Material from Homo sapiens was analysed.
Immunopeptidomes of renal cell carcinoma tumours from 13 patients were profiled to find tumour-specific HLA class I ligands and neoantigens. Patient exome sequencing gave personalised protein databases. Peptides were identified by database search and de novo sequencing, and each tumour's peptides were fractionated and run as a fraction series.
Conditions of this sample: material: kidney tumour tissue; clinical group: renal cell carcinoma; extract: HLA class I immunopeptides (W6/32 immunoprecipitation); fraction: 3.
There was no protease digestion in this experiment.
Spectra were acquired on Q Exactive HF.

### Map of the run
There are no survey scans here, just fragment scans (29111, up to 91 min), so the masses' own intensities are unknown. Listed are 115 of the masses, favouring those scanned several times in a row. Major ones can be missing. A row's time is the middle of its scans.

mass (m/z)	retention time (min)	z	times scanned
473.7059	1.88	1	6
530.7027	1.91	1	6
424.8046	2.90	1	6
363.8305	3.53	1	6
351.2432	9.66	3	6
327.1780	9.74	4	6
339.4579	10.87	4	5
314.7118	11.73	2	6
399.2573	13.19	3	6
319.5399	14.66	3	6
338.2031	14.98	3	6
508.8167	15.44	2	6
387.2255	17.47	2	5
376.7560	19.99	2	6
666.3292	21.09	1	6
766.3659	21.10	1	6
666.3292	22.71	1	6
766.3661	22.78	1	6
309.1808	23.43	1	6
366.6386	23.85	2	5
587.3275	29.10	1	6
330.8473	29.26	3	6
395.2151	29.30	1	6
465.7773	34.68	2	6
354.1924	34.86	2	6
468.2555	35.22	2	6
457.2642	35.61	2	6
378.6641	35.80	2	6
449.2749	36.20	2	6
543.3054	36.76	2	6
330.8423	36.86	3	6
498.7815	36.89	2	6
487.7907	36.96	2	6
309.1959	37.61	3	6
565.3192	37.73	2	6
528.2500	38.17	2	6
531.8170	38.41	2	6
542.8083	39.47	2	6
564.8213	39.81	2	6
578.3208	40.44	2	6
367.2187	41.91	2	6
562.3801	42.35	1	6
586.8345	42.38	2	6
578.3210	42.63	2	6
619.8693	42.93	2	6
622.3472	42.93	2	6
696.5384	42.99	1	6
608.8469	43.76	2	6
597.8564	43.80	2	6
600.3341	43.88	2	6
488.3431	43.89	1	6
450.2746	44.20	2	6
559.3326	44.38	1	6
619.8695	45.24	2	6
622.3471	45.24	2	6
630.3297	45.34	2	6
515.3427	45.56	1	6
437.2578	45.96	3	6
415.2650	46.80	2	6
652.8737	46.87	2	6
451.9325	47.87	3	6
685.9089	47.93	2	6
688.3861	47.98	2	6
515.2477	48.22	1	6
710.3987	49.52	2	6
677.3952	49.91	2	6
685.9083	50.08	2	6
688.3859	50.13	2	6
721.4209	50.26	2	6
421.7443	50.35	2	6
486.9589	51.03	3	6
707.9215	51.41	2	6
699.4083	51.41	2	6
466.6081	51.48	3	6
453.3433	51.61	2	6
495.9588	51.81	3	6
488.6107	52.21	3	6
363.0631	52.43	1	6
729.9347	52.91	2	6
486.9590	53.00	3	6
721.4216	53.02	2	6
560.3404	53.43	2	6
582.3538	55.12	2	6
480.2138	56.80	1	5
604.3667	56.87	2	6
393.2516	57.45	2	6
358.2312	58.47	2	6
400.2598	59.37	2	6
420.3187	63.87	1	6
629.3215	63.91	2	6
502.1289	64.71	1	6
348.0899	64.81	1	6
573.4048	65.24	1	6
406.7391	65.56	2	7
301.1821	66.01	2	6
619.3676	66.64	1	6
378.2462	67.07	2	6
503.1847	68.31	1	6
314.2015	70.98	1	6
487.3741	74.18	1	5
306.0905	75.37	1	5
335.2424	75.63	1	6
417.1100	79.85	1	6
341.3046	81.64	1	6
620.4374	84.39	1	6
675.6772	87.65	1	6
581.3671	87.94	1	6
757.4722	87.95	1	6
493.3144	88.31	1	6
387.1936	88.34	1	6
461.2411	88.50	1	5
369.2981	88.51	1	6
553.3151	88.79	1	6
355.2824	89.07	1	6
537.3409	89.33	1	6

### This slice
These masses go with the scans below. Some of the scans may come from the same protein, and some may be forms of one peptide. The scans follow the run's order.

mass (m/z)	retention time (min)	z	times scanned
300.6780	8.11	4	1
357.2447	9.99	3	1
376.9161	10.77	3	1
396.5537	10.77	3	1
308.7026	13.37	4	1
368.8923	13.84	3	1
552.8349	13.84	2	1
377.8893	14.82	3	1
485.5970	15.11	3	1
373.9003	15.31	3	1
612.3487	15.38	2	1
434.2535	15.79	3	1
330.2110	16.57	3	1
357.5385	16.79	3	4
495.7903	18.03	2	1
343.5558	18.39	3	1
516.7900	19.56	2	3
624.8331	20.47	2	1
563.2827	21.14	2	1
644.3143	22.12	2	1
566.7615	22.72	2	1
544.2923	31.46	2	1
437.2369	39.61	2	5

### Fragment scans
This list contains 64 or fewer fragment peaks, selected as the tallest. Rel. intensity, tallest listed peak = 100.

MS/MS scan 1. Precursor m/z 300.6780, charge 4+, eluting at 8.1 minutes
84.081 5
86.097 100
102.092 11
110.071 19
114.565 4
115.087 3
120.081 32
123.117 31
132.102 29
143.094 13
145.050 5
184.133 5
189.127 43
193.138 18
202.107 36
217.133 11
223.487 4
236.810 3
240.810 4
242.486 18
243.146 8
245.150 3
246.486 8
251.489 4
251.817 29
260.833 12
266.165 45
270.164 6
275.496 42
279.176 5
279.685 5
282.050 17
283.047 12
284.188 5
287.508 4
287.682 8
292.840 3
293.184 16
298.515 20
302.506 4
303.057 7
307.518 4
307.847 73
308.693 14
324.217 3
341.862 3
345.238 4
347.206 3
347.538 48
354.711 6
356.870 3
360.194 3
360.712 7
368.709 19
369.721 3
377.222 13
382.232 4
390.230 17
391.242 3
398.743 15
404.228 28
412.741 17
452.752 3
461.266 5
Peak labels: 86.10 = imm(L/I), 307.85 = b7 3+, 275.50 = b6 3+, 120.08 = imm(F), 251.82 = b5 3+, 132.10 = y1, 404.23 = b6-NH3 2+, 110.07 = imm(H), 368.71 = b5-NH3 2+, 412.74 = b6 2+, 308.69 = b4 2+, 377.22 = b5 2+, 461.27 = b7 2+, 356.87 = b8 3+, 452.75 = b7-NH3 2+
Best candidate: RRFRHAPFL
Confidence: very likely
From: DNA-binding protein REPIN1 (REPIN1, Q9BWE0)

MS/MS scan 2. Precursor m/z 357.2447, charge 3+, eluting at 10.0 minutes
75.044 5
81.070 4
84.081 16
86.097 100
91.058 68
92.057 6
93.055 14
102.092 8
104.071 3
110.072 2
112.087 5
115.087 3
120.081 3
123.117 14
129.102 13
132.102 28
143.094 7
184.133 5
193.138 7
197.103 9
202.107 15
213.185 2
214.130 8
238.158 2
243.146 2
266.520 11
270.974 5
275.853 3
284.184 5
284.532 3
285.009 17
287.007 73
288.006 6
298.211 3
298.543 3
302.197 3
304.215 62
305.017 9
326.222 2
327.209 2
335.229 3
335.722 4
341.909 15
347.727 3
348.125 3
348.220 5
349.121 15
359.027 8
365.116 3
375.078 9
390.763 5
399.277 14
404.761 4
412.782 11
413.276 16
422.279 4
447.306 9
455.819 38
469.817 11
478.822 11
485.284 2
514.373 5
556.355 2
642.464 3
Peak labels: 86.10 = imm(L/I), 132.10 = y1, 84.08 = imm(K-NH3), 413.28 = b7 2+, 469.82 = b8 2+, 197.10 = b2-NH3, 214.13 = b2, 348.22 = b6-NH3 2+, 514.37 = y4, 112.09 = imm(R-NH3), 404.76 = b7-NH3 2+, 347.73 = b6-H2O 2+, 642.46 = y5, 556.36 = b5, 327.21 = b3
Best candidate: GRITKRLLL
Confidence: near certain
From: N-terminal Xaa-Pro-Lys N-methyltransferase 1 (NTMT1, Q9BV86)

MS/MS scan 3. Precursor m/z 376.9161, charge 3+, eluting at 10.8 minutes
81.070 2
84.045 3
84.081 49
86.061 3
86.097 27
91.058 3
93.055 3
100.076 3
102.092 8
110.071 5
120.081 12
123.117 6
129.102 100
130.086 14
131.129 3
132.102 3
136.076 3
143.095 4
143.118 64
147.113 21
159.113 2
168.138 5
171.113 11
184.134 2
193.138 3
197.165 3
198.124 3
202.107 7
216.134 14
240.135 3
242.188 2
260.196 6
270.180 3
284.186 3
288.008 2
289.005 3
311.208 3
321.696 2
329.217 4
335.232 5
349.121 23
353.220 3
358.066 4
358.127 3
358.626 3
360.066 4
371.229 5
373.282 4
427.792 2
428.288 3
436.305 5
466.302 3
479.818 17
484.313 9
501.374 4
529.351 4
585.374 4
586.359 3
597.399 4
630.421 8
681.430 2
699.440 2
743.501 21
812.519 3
Peak labels: 129.10 = y1-H2O, 143.12 = a2, 84.08 = imm(K-NH3), 86.10 = imm(L/I), 743.50 = y6, 147.11 = y1, 479.82 = y8 2+, 130.09 = y1-NH3, 171.11 = b2, 484.31 = int LEKL, 630.42 = y5, 260.20 = y2, 436.31 = y7 2+, 371.23 = int KLE, 501.37 = y4, 373.28 = y3, 329.22 = int SKL, 529.35 = y9 2+, 311.21 = int SKL-H2O, 84.05 = imm(E-H2O), 240.14 = b3-H2O, 428.29 = int VSKL, 353.22 = int KLE-H2O, 427.79 = y7-NH3 2+, 242.19 = y2-H2O
Best candidate: AVSKLEKLLK
Confidence: near certain
From: Pericentrin (PCNT, O95613)

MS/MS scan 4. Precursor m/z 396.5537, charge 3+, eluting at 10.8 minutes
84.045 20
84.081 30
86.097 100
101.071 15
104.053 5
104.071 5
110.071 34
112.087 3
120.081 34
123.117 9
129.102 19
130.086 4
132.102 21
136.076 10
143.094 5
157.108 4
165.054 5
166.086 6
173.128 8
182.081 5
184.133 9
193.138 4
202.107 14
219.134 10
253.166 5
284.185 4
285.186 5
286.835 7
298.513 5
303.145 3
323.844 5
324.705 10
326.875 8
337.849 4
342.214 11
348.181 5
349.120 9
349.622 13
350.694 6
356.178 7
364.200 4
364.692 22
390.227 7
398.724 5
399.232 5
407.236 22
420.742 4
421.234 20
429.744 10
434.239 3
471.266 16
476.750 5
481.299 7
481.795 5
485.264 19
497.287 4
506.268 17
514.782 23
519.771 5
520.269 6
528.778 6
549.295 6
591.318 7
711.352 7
Peak labels: 86.10 = imm(L/I), 110.07 = imm(H), 120.08 = imm(F), 364.69 = b5 2+, 132.10 = y1, 421.23 = b6 2+, 84.05 = imm(Q-NH3), 485.26 = b7 2+, 101.07 = imm(Q), 219.13 = y2, 711.35 = b5-NH3, 356.18 = b5-NH3 2+, 591.32 = b4, 520.27 = b8-NH3 2+, 528.78 = b8 2+, 519.77 = b8-H2O 2+, 104.05 = imm(M), 476.75 = b7-NH3 2+, 112.09 = imm(R-NH3)
Best candidate: FRMRHLQSL
Confidence: near certain
From: Microtubule-actin cross-linking factor 1, isoforms 1/2/3/4/5 (MACF1, Q9UPN3)

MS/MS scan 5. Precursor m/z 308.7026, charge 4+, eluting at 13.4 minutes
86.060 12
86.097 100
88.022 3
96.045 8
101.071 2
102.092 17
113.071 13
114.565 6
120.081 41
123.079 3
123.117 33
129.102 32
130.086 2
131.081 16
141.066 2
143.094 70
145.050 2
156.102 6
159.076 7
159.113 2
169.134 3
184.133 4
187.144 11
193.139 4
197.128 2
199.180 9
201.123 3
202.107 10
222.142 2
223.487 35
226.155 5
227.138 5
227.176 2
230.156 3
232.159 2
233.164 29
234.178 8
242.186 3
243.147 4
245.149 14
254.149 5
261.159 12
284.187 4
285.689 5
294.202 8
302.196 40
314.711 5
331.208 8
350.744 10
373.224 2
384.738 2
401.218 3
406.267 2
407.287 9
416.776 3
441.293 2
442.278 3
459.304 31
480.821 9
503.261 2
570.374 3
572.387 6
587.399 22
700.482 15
Peak labels: no ion series assigned
Best candidate: not identified

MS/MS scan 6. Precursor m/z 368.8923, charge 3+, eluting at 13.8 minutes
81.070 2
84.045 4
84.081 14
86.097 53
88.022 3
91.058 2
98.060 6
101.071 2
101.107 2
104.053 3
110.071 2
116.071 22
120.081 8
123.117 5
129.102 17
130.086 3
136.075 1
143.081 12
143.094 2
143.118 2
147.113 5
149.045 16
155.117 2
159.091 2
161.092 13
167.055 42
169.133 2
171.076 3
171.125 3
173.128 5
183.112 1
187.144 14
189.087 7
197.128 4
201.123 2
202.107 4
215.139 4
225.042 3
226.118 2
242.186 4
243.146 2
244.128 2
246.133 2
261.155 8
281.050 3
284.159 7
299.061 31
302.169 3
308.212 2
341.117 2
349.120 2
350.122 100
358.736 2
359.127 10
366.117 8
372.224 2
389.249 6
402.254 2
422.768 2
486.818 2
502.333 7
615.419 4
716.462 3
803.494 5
Peak labels: 86.10 = imm(L/I), 129.10 = y1-H2O, 84.08 = imm(K-NH3), 161.09 = a2, 261.16 = y2, 502.33 = y4, 189.09 = b2, 284.16 = b3-H2O, 389.25 = y3, 147.11 = y1, 803.49 = y7, 615.42 = y5, 302.17 = b3, 130.09 = y1-NH3, 171.08 = b2-H2O, 716.46 = y6, 402.25 = y7 2+, 243.15 = y2-H2O, 308.21 = y5 2+, 244.13 = y2-NH3, 358.74 = y6 2+, 372.22 = y3-NH3, 101.11 = imm(K)
Best candidate: STLSTILKNK
Confidence: near certain
From: Major centromere autoantigen B (CENPB, P07199)

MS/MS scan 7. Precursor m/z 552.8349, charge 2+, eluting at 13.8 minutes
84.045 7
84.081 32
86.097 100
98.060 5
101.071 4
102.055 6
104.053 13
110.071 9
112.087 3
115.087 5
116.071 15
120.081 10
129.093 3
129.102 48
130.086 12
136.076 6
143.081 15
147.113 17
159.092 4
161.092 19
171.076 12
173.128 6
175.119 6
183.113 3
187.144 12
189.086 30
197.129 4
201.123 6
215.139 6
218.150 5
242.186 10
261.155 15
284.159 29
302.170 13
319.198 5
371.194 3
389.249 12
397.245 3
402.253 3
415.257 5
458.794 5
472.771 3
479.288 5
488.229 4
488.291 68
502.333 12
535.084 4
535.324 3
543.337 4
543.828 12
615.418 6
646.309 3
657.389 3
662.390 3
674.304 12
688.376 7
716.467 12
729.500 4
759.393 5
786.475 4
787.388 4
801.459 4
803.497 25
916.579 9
Same neutral mass as scan 6, in a different charge state and at about the same time. The peaks in common include that scan's y1, y2, y3, y4, y5, y6, y7 and y7 2+.
Peak labels: 86.10 = imm(L/I), 129.10 = y1-H2O, 84.08 = imm(K-NH3), 189.09 = b2, 284.16 = b3-H2O, 803.50 = y7, 161.09 = a2, 147.11 = y1, 261.16 = y2, 302.17 = b3, 389.25 = y3, 130.09 = y1-NH3, 187.14 = int TL-CO, 716.47 = y6, 502.33 = y4, 543.83 = precursor-H2O 2+, 171.08 = b2-H2O, 242.19 = int LK, 916.58 = y8, 615.42 = y5, 215.14 = int TL, 173.13 = int LS-CO, 201.12 = int LS, 415.26 = int LSTI, 458.79 = y8 2+, 786.48 = y7-NH3, 197.13 = int TL-H2O, 402.25 = y7 2+, 183.11 = int LS-H2O, 371.19 = b4-H2O
Best candidate: STLSTILKNK
Confidence: near certain
From: Major centromere autoantigen B (CENPB, P07199)

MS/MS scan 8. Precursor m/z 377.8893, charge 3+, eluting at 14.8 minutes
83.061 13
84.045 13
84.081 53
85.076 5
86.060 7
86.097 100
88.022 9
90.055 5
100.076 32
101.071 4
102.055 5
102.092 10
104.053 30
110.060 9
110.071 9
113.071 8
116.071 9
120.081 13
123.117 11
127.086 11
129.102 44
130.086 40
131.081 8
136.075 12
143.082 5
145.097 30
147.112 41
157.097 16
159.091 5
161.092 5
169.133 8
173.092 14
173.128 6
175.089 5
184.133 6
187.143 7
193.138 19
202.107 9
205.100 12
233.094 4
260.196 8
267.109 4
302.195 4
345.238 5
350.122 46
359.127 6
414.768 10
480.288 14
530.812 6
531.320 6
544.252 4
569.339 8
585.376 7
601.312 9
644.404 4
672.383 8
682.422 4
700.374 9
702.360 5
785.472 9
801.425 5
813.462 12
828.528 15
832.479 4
Peak labels: 86.10 = imm(L/I), 84.08 = imm(K-NH3), 129.10 = y1-H2O, 147.11 = y1, 130.09 = y1-NH3, 104.05 = imm(M), 145.10 = a2, 828.53 = y7, 480.29 = y8 2+, 173.09 = b2, 84.05 = imm(E-H2O), 414.77 = y7 2+, 260.20 = y2, 530.81 = y9 2+, 531.32 = y9 2+ 13C, 102.06 = imm(E), 644.40 = y5
Best candidate: ATMAIREVLK
Confidence: near certain
From: Pseudouridylate synthase 7 homolog (PUS7, Q96PZ0)

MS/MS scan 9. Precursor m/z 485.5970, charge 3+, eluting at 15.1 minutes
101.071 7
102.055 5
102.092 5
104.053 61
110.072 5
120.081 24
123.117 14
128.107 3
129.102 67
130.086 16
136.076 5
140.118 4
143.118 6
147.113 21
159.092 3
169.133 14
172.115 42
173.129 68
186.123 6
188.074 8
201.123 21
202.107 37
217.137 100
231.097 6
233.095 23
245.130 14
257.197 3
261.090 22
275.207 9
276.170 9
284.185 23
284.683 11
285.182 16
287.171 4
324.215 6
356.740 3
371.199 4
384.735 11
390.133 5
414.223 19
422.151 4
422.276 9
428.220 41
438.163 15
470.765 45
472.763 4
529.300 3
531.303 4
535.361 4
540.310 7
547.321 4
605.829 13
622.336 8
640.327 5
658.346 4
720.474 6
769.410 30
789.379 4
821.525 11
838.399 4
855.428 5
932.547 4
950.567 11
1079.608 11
Peak labels: 217.14 = a2, 129.10 = y1-H2O, 104.05 = imm(M), 120.08 = imm(F), 147.11 = y1, 130.09 = y1-NH3, 245.13 = b2, 605.83 = y10 2+, 1079.61 = y9, 821.53 = y7, 950.57 = y8, 275.21 = y2, 422.28 = y3, 540.31 = y9 2+, 720.47 = y6, 102.06 = imm(E), 390.13 = int MEE, 531.30 = y9-H2O 2+, 535.36 = y4, 287.17 = int TGK, 932.55 = y8-H2O, 257.20 = y2-H2O
Best candidate: MIMEETGKIFKK
Confidence: near certain
From: Proliferation-associated protein 2G4 (PA2G4, Q9UQ80)

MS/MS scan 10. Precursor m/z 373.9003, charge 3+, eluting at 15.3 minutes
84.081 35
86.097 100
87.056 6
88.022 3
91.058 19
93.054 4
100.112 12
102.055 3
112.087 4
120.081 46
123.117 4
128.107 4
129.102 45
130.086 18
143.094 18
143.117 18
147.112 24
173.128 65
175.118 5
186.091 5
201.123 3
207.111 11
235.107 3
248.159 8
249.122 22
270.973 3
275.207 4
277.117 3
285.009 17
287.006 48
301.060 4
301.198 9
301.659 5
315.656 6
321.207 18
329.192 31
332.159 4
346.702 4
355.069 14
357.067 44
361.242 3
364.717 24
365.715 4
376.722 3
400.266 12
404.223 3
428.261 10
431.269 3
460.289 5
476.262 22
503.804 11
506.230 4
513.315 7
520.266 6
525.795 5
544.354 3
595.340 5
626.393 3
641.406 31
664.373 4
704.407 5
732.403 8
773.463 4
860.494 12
Peak labels: 86.10 = imm(L/I), 173.13 = a2, 120.08 = imm(F), 129.10 = y1-H2O, 84.08 = imm(K-NH3), 147.11 = y1, 130.09 = y1-NH3, 503.80 = y8 2+, 732.40 = b6, 704.41 = a6, 460.29 = y7 2+, 506.23 = int SFDR, 275.21 = y2, 112.09 = imm(R-NH3), 201.12 = b2
Best candidate: LSFDRILKK
Confidence: near certain
From: Tyrosine-protein kinase JAK1 (JAK1, P23458)

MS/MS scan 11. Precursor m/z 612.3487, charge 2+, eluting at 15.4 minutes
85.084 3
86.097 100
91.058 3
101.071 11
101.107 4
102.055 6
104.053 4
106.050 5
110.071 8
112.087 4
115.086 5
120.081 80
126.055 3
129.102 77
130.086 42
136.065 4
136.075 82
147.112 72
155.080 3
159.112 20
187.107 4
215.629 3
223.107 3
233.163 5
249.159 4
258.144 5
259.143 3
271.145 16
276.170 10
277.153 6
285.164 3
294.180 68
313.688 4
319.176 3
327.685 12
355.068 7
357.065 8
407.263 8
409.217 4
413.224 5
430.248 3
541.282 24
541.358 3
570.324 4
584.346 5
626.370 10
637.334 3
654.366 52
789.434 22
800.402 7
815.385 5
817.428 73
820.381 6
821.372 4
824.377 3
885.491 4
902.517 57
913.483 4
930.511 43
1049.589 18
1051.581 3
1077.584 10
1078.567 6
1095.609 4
Peak labels: 86.10 = imm(L/I), 136.08 = imm(Y), 120.08 = imm(F), 129.10 = y1-H2O, 817.43 = b6, 147.11 = y1, 294.18 = y2, 902.52 = a7, 654.37 = b5, 930.51 = b7, 130.09 = y1-NH3, 541.28 = b4, 789.43 = a6, 1049.59 = a8, 271.15 = b4 2+, 327.69 = b5 2+, 101.07 = imm(Q), 626.37 = a5, 1077.58 = b8, 276.17 = y2-H2O, 407.26 = y3, 800.40 = b6-NH3, 277.15 = y2-NH3, 413.22 = b3, 101.11 = imm(K), 112.09 = imm(R-NH3), 570.32 = y4, 409.22 = b6 2+, 913.48 = b7-NH3, 637.33 = b5-NH3, 319.18 = b5-NH3 2+, 285.16 = b2
Best candidate: RQQQLYIFK
Confidence: near certain
From: Matrix metalloproteinase-28 (MMP28, Q9H239)

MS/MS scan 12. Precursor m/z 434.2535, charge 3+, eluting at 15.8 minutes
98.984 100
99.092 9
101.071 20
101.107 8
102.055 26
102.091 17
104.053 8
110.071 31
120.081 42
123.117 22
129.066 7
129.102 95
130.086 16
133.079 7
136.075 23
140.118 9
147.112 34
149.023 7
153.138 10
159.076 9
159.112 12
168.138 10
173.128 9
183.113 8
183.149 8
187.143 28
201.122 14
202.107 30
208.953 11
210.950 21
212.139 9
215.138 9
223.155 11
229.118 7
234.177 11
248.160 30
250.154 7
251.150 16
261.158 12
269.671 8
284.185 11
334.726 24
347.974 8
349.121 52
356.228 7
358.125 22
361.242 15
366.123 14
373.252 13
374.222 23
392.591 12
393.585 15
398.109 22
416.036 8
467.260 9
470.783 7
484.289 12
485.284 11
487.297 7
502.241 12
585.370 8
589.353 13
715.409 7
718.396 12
Peak labels: 129.10 = y1-H2O, 147.11 = y1, 248.16 = y2, 102.06 = imm(E), 101.07 = imm(Q), 130.09 = y1-NH3, 361.24 = y3, 589.35 = y5, 484.29 = b4, 718.40 = y6, 467.26 = b4-NH3, 101.11 = a1, 356.23 = b3
Best candidate: KVQQVEDLLTK
Confidence: very likely
From: CDK5 regulatory subunit-associated protein 2 (CDK5RAP2, Q96SN8)

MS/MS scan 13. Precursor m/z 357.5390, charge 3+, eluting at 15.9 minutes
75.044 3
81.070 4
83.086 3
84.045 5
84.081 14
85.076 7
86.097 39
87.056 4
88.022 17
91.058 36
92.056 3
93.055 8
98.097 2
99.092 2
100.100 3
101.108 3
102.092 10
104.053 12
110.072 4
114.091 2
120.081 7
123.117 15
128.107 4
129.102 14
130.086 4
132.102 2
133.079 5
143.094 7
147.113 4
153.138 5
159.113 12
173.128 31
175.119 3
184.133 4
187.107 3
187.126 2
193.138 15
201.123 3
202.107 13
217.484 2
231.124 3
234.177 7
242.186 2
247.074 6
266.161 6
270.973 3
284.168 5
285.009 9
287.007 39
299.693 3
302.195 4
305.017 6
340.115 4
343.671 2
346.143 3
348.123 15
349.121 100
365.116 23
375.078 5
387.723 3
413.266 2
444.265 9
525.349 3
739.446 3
Peak labels: 86.10 = imm(L/I), 173.13 = a2, 84.08 = imm(K-NH3), 129.10 = y1-H2O, 104.05 = imm(M), 266.16 = y2-H2O, 284.17 = y2, 147.11 = y1, 110.07 = imm(H), 130.09 = y1-NH3, 739.45 = y6, 201.12 = b2, 101.11 = imm(K), 525.35 = y4
Best candidate: SIMDVLKHK
Confidence: near certain
From: E3 ubiquitin-protein ligase UBR3 (UBR3, Q6ZT12)

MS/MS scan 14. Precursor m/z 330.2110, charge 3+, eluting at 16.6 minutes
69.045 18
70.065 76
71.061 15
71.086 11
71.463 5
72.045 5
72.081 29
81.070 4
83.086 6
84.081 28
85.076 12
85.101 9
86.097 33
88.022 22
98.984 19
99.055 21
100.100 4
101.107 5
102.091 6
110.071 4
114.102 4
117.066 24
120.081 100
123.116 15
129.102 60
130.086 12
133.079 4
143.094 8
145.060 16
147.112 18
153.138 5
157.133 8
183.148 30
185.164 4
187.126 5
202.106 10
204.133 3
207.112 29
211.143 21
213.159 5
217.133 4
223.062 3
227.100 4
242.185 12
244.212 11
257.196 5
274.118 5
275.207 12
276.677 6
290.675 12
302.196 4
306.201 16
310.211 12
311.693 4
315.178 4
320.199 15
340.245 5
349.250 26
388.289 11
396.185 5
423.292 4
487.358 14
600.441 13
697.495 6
Peak labels: 120.08 = imm(F), 70.07 = imm(P), 129.10 = y1-H2O, 86.10 = imm(L/I), 183.15 = int PL-CO, 72.08 = imm(V), 84.08 = imm(K-NH3), 349.25 = y6 2+, 117.07 = a2, 211.14 = int PL, 147.11 = y1, 145.06 = b2, 487.36 = y4, 600.44 = y5, 310.21 = int PLV, 242.19 = int LK, 275.21 = y2, 130.09 = y1-NH3, 388.29 = y3, 697.50 = y6, 213.16 = int LV, 101.11 = imm(K), 274.12 = b3-H2O, 257.20 = y2-H2O, 185.16 = int LV-CO, 423.29 = int PLVL
Best candidate: GSFPLVLKK
Confidence: near certain
From: Thyrotroph embryonic factor (TEF, Q10587)

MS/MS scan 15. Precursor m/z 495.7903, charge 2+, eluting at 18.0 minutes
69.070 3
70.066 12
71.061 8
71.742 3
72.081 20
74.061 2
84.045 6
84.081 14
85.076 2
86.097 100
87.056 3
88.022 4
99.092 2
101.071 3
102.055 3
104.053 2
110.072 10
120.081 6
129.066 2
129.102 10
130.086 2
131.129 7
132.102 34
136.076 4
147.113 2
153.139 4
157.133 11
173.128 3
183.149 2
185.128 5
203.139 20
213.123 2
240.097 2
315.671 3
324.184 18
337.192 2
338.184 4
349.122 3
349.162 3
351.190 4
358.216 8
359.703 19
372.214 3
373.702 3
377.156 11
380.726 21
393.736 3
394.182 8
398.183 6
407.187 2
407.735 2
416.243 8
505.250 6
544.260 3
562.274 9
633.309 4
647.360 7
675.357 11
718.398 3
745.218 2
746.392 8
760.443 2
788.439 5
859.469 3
Peak labels: 86.10 = imm(L/I), 132.10 = y1, 203.14 = y2, 84.08 = imm(K-NH3), 675.36 = b6, 377.16 = b3, 110.07 = imm(H), 562.27 = b5, 647.36 = a6, 84.05 = a1, 505.25 = b4, 185.13 = y2-H2O, 788.44 = b7, 338.18 = b6 2+, 349.16 = a3, 859.47 = b8, 101.07 = imm(Q), 544.26 = b5-H2O, 760.44 = a7, 240.10 = b2
Best candidate: [-17.0265]-QQHKGIIAI
Confidence: near certain
From: Unconventional myosin-Id (MYO1D, O94832)

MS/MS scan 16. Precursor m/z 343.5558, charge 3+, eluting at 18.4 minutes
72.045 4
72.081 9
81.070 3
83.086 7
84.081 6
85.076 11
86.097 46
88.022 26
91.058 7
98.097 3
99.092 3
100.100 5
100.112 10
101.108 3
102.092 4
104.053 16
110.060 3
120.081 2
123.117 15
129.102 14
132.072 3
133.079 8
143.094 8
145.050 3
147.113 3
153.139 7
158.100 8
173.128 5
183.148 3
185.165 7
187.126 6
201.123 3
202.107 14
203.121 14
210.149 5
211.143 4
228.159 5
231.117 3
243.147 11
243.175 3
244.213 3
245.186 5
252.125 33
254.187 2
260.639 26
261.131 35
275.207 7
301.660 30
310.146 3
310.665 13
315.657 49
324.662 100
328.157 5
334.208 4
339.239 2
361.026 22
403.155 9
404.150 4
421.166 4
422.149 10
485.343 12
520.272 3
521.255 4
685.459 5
Peak labels: 86.10 = imm(L/I), 104.05 = imm(M), 129.10 = y1-H2O, 203.12 = a2, 485.34 = y4, 72.08 = imm(V), 275.21 = y2, 84.08 = imm(K-NH3), 685.46 = y6, 231.12 = b2, 101.11 = imm(K), 243.18 = y4 2+, 147.11 = y1
Best candidate: MVISIPIKK
Confidence: near certain
From: Zinc phosphodiesterase ELAC protein 1 (ELAC1, Q9H777)

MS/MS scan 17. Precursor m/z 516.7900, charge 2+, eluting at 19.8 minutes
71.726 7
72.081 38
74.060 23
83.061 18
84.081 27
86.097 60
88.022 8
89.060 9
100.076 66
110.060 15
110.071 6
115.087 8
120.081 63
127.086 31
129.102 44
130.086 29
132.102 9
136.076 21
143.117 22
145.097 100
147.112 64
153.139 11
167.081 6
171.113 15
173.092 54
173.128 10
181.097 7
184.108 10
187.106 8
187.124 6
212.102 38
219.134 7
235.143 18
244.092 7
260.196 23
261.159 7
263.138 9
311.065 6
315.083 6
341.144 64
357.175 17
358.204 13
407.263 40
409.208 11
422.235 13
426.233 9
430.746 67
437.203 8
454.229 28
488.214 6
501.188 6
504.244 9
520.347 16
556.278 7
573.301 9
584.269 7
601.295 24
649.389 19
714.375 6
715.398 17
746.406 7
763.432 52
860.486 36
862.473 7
Peak labels: 145.10 = a2, 430.75 = y7 2+, 147.11 = y1, 341.14 = int PNE, 120.08 = imm(F), 86.10 = imm(L/I), 173.09 = b2, 763.43 = y6, 129.10 = y1-H2O, 407.26 = y3, 212.10 = int PN, 860.49 = y7, 130.09 = y1-NH3, 454.23 = int PNEI, 84.08 = imm(K-NH3), 601.30 = int PNEIF, 74.06 = imm(T), 260.20 = y2, 649.39 = y5, 357.18 = int NEI, 520.35 = y4, 422.24 = y7-NH3 2+, 184.11 = int PN-CO, 504.24 = int NEIF, 244.09 = int NE, 261.16 = int IF, 746.41 = y6-NH3, 714.38 = int PNEIFL
Best candidate: ATPNEIFLK
Confidence: near certain
From: Ufm1-specific protease 2 (UFSP2, Q9NUQ7)

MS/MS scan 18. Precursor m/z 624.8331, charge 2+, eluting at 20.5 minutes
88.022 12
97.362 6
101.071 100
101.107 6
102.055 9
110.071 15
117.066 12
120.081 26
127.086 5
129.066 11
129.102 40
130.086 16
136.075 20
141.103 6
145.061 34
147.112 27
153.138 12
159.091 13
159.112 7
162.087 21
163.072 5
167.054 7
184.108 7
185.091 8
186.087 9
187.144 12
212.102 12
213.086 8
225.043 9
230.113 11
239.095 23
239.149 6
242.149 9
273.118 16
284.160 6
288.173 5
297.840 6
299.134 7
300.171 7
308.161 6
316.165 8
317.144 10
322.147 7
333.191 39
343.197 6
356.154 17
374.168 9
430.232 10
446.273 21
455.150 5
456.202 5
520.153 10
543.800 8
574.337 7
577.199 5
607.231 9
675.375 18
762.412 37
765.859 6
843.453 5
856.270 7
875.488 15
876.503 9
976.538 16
Peak labels: 101.07 = imm(Q), 129.10 = y1-H2O, 333.19 = y2, 762.41 = y6, 145.06 = b2, 147.11 = y1, 446.27 = y3, 675.38 = y5, 356.15 = b4-H2O, 273.12 = b3, 976.54 = y8, 130.09 = y1-NH3, 875.49 = y7, 159.09 = imm(W), 117.07 = a2, 430.23 = int QTLS, 317.14 = int STQ, 374.17 = b4, 876.50 = y7 13C, 543.80 = y9-H2O 2+, 316.17 = y2-NH3, 299.13 = int STQ-H2O, 574.34 = y4, 101.11 = imm(K), 343.20 = int QTL
Best candidate: SGQTLSTQLWK
Confidence: near certain
From: Stromal membrane-associated protein 1 (SMAP1, Q8IYB5)

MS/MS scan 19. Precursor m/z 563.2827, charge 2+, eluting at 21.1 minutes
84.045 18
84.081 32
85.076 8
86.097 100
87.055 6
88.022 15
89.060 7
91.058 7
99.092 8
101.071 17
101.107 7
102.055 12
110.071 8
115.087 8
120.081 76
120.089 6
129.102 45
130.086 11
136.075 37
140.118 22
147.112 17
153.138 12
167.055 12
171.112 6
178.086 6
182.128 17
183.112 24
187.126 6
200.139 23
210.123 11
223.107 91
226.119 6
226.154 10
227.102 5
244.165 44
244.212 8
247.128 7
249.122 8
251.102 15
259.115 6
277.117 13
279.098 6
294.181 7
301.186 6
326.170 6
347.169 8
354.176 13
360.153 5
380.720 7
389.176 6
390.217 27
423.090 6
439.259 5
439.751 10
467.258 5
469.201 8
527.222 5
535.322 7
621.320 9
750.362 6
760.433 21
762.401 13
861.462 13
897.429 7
Peak labels: 86.10 = imm(L/I), 223.11 = a2, 120.08 = imm(F), 129.10 = y1-H2O, 136.08 = imm(Y), 84.08 = imm(K-NH3), 760.43 = y6, 84.05 = imm(Q-NH3), 147.11 = y1, 101.07 = imm(Q), 251.10 = b2, 354.18 = int PQQ, 130.09 = y1-NH3, 469.20 = int DPQQ, 380.72 = y6 2+, 535.32 = y4, 101.11 = imm(K), 294.18 = y2, 467.26 = int PQQI
Best candidate: SYDPQQIFK
Confidence: very likely
From: E3 ubiquitin-protein ligase TRAF7 (TRAF7, Q6Q0C0)

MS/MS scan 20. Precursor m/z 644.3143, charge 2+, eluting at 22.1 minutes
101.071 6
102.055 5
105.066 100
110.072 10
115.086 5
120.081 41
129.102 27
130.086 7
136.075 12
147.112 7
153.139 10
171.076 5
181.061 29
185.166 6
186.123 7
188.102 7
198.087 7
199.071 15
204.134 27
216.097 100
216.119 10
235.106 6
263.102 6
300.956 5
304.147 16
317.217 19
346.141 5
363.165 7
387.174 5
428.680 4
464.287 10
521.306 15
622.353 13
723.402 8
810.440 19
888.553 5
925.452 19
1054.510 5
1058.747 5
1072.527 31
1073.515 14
Peak labels: 216.10 = b2, 120.08 = imm(F), 1072.53 = y10, 129.10 = y1-H2O, 204.13 = y2, 317.22 = y3, 810.44 = y8, 925.45 = y9, 199.07 = b2-NH3, 521.31 = y5, 1073.52 = y10 13C, 622.35 = y6, 464.29 = y4, 723.40 = y7, 147.11 = y1, 363.17 = b3, 188.10 = a2, 186.12 = y2-H2O, 198.09 = b2-H2O, 130.09 = y1-NH3, 235.11 = int FD-CO, 101.07 = imm(Q), 263.10 = int FD, 1054.51 = y10-H2O, 346.14 = b3-NH3
Best candidate: SQFDSTTGFLGK
Confidence: near certain
From: BET1 homolog (BET1, O15155)

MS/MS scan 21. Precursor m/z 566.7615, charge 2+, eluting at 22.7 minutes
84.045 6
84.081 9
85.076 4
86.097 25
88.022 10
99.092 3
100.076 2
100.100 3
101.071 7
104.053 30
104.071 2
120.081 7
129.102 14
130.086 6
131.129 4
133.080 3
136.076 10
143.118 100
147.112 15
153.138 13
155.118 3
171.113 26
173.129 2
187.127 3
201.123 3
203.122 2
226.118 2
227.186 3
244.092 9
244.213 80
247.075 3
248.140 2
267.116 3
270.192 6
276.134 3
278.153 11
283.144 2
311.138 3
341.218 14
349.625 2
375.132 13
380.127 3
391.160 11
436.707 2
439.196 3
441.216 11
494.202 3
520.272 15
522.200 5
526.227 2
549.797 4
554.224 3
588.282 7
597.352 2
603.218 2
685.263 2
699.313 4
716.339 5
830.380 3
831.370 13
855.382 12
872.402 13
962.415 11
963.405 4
Peak labels: 143.12 = a2, 104.05 = imm(M), 171.11 = b2, 147.11 = y1, 129.10 = y1-H2O, 375.13 = int MDQ, 831.37 = y6, 441.22 = y3, 962.42 = y7, 391.16 = int DQF, 278.15 = y2, 136.08 = imm(Y), 84.08 = imm(K-NH3), 244.09 = int DQ, 101.07 = imm(Q), 120.08 = imm(F), 588.28 = y4, 130.09 = y1-NH3, 84.05 = imm(Q-NH3), 716.34 = y5, 522.20 = int MDQF, 699.31 = y5-NH3, 963.41 = y7 13C, 554.22 = int DQFY, 439.20 = int QFY, 311.14 = int FY, 247.08 = int MD, 276.13 = int QF, 283.14 = int FY-CO, 248.14 = int QF-CO
Best candidate: AVMDQFYMK
Confidence: near certain
From: S-adenosylmethionine decarboxylase proenzyme (AMD1, P17707)

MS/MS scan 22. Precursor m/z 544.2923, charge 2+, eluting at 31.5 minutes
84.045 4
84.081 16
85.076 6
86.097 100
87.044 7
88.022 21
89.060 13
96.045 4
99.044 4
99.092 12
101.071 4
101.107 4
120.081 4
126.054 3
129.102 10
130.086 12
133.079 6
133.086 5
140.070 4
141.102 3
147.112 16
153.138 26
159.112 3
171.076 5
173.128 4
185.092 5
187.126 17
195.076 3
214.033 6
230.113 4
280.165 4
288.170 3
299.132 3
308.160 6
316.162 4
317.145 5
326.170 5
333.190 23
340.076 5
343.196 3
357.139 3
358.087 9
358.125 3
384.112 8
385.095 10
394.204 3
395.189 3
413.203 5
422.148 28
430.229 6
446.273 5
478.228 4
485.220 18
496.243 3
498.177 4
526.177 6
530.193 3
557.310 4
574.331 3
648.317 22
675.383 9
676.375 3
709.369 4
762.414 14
Compared with scan 18, this peptide measures about 161.08 Da lighter. Recurring here: that scan's y1, y2, y3, y4, y5 and y6.
Peak labels: 86.10 = imm(L/I), 333.19 = y2, 147.11 = y1, 84.08 = imm(K-NH3), 762.41 = y6, 130.09 = y1-NH3, 129.10 = y1-H2O, 675.38 = y5, 308.16 = b3-H2O, 430.23 = int LSTQ, 446.27 = y3, 185.09 = a2, 326.17 = b3, 413.20 = b4, 317.15 = int STQ, 557.31 = y4-NH3, 316.16 = y2-NH3, 101.07 = imm(Q), 101.11 = imm(K), 84.05 = a1, 395.19 = b4-H2O, 299.13 = int STQ-H2O, 195.08 = b2-H2O, 496.24 = b5-H2O, 676.38 = y5 13C, 343.20 = int TQL, 574.33 = y4
Best candidate: [-17.0265]-QTLSTQLWK
Confidence: near certain
From: Stromal membrane-associated protein 1 (SMAP1, Q8IYB5)

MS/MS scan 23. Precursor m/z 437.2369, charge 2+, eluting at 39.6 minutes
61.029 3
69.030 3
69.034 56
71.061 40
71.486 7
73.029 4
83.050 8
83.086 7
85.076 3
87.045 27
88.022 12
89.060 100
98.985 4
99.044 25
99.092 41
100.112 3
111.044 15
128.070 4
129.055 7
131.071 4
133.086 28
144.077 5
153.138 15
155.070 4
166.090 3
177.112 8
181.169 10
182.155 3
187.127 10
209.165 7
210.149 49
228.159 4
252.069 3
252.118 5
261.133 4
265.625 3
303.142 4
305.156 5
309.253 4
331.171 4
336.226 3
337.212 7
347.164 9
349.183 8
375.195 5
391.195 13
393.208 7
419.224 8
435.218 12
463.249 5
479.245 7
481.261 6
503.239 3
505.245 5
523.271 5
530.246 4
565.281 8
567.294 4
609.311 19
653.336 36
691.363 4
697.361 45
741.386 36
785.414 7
Peak labels: no ion series assigned
Best candidate: not identified

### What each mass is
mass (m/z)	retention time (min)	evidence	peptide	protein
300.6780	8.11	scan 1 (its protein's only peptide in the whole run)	RRFRHAPFL	REPIN1 (rests on one peptide)
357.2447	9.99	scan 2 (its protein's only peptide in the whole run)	GRITKRLLL	NTMT1 (rests on one peptide)
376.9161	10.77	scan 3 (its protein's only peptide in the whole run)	AVSKLEKLLK	PCNT (rests on one peptide)
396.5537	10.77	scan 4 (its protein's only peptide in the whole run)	FRMRHLQSL	MACF1 (rests on one peptide)
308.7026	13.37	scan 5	no label	-
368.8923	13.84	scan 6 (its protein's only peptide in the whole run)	STLSTILKNK	CENPB (rests on one peptide)
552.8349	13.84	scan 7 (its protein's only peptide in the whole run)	STLSTILKNK	CENPB (rests on one peptide)
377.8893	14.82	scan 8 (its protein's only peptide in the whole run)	ATMAIREVLK	PUS7 (rests on one peptide)
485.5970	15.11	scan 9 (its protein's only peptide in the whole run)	MIMEETGKIFKK	PA2G4 (rests on one peptide)
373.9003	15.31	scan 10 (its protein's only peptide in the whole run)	LSFDRILKK	JAK1 (rests on one peptide)
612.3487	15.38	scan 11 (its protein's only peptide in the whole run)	RQQQLYIFK	MMP28 (rests on one peptide)
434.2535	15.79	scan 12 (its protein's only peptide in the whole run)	KVQQVEDLLTK	CDK5RAP2 (rests on one peptide)
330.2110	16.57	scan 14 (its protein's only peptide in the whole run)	GSFPLVLKK	TEF (rests on one peptide)
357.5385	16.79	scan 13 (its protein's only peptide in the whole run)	SIMDVLKHK	UBR3 (rests on one peptide)
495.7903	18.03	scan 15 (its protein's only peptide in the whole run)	[-17.0265]-QQHKGIIAI	MYO1D (rests on one peptide)
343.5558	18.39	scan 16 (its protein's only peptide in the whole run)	MVISIPIKK	ELAC1 (rests on one peptide)
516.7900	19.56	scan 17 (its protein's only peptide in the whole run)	ATPNEIFLK	UFSP2 (rests on one peptide)
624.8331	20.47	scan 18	SGQTLSTQLWK	SMAP1
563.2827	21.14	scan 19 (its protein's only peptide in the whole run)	SYDPQQIFK	TRAF7 (rests on one peptide)
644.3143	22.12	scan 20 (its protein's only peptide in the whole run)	SQFDSTTGFLGK	BET1 (rests on one peptide)
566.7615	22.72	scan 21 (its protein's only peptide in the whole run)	AVMDQFYMK	AMD1 (rests on one peptide)
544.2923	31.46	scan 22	[-17.0265]-QTLSTQLWK	SMAP1
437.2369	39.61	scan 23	no label	-

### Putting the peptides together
- Scans 18 and 22: 2 peptides of Stromal membrane-associated protein 1 (SMAP1, Q8IYB5). These scans cover residues 457-467 of its 467 residues.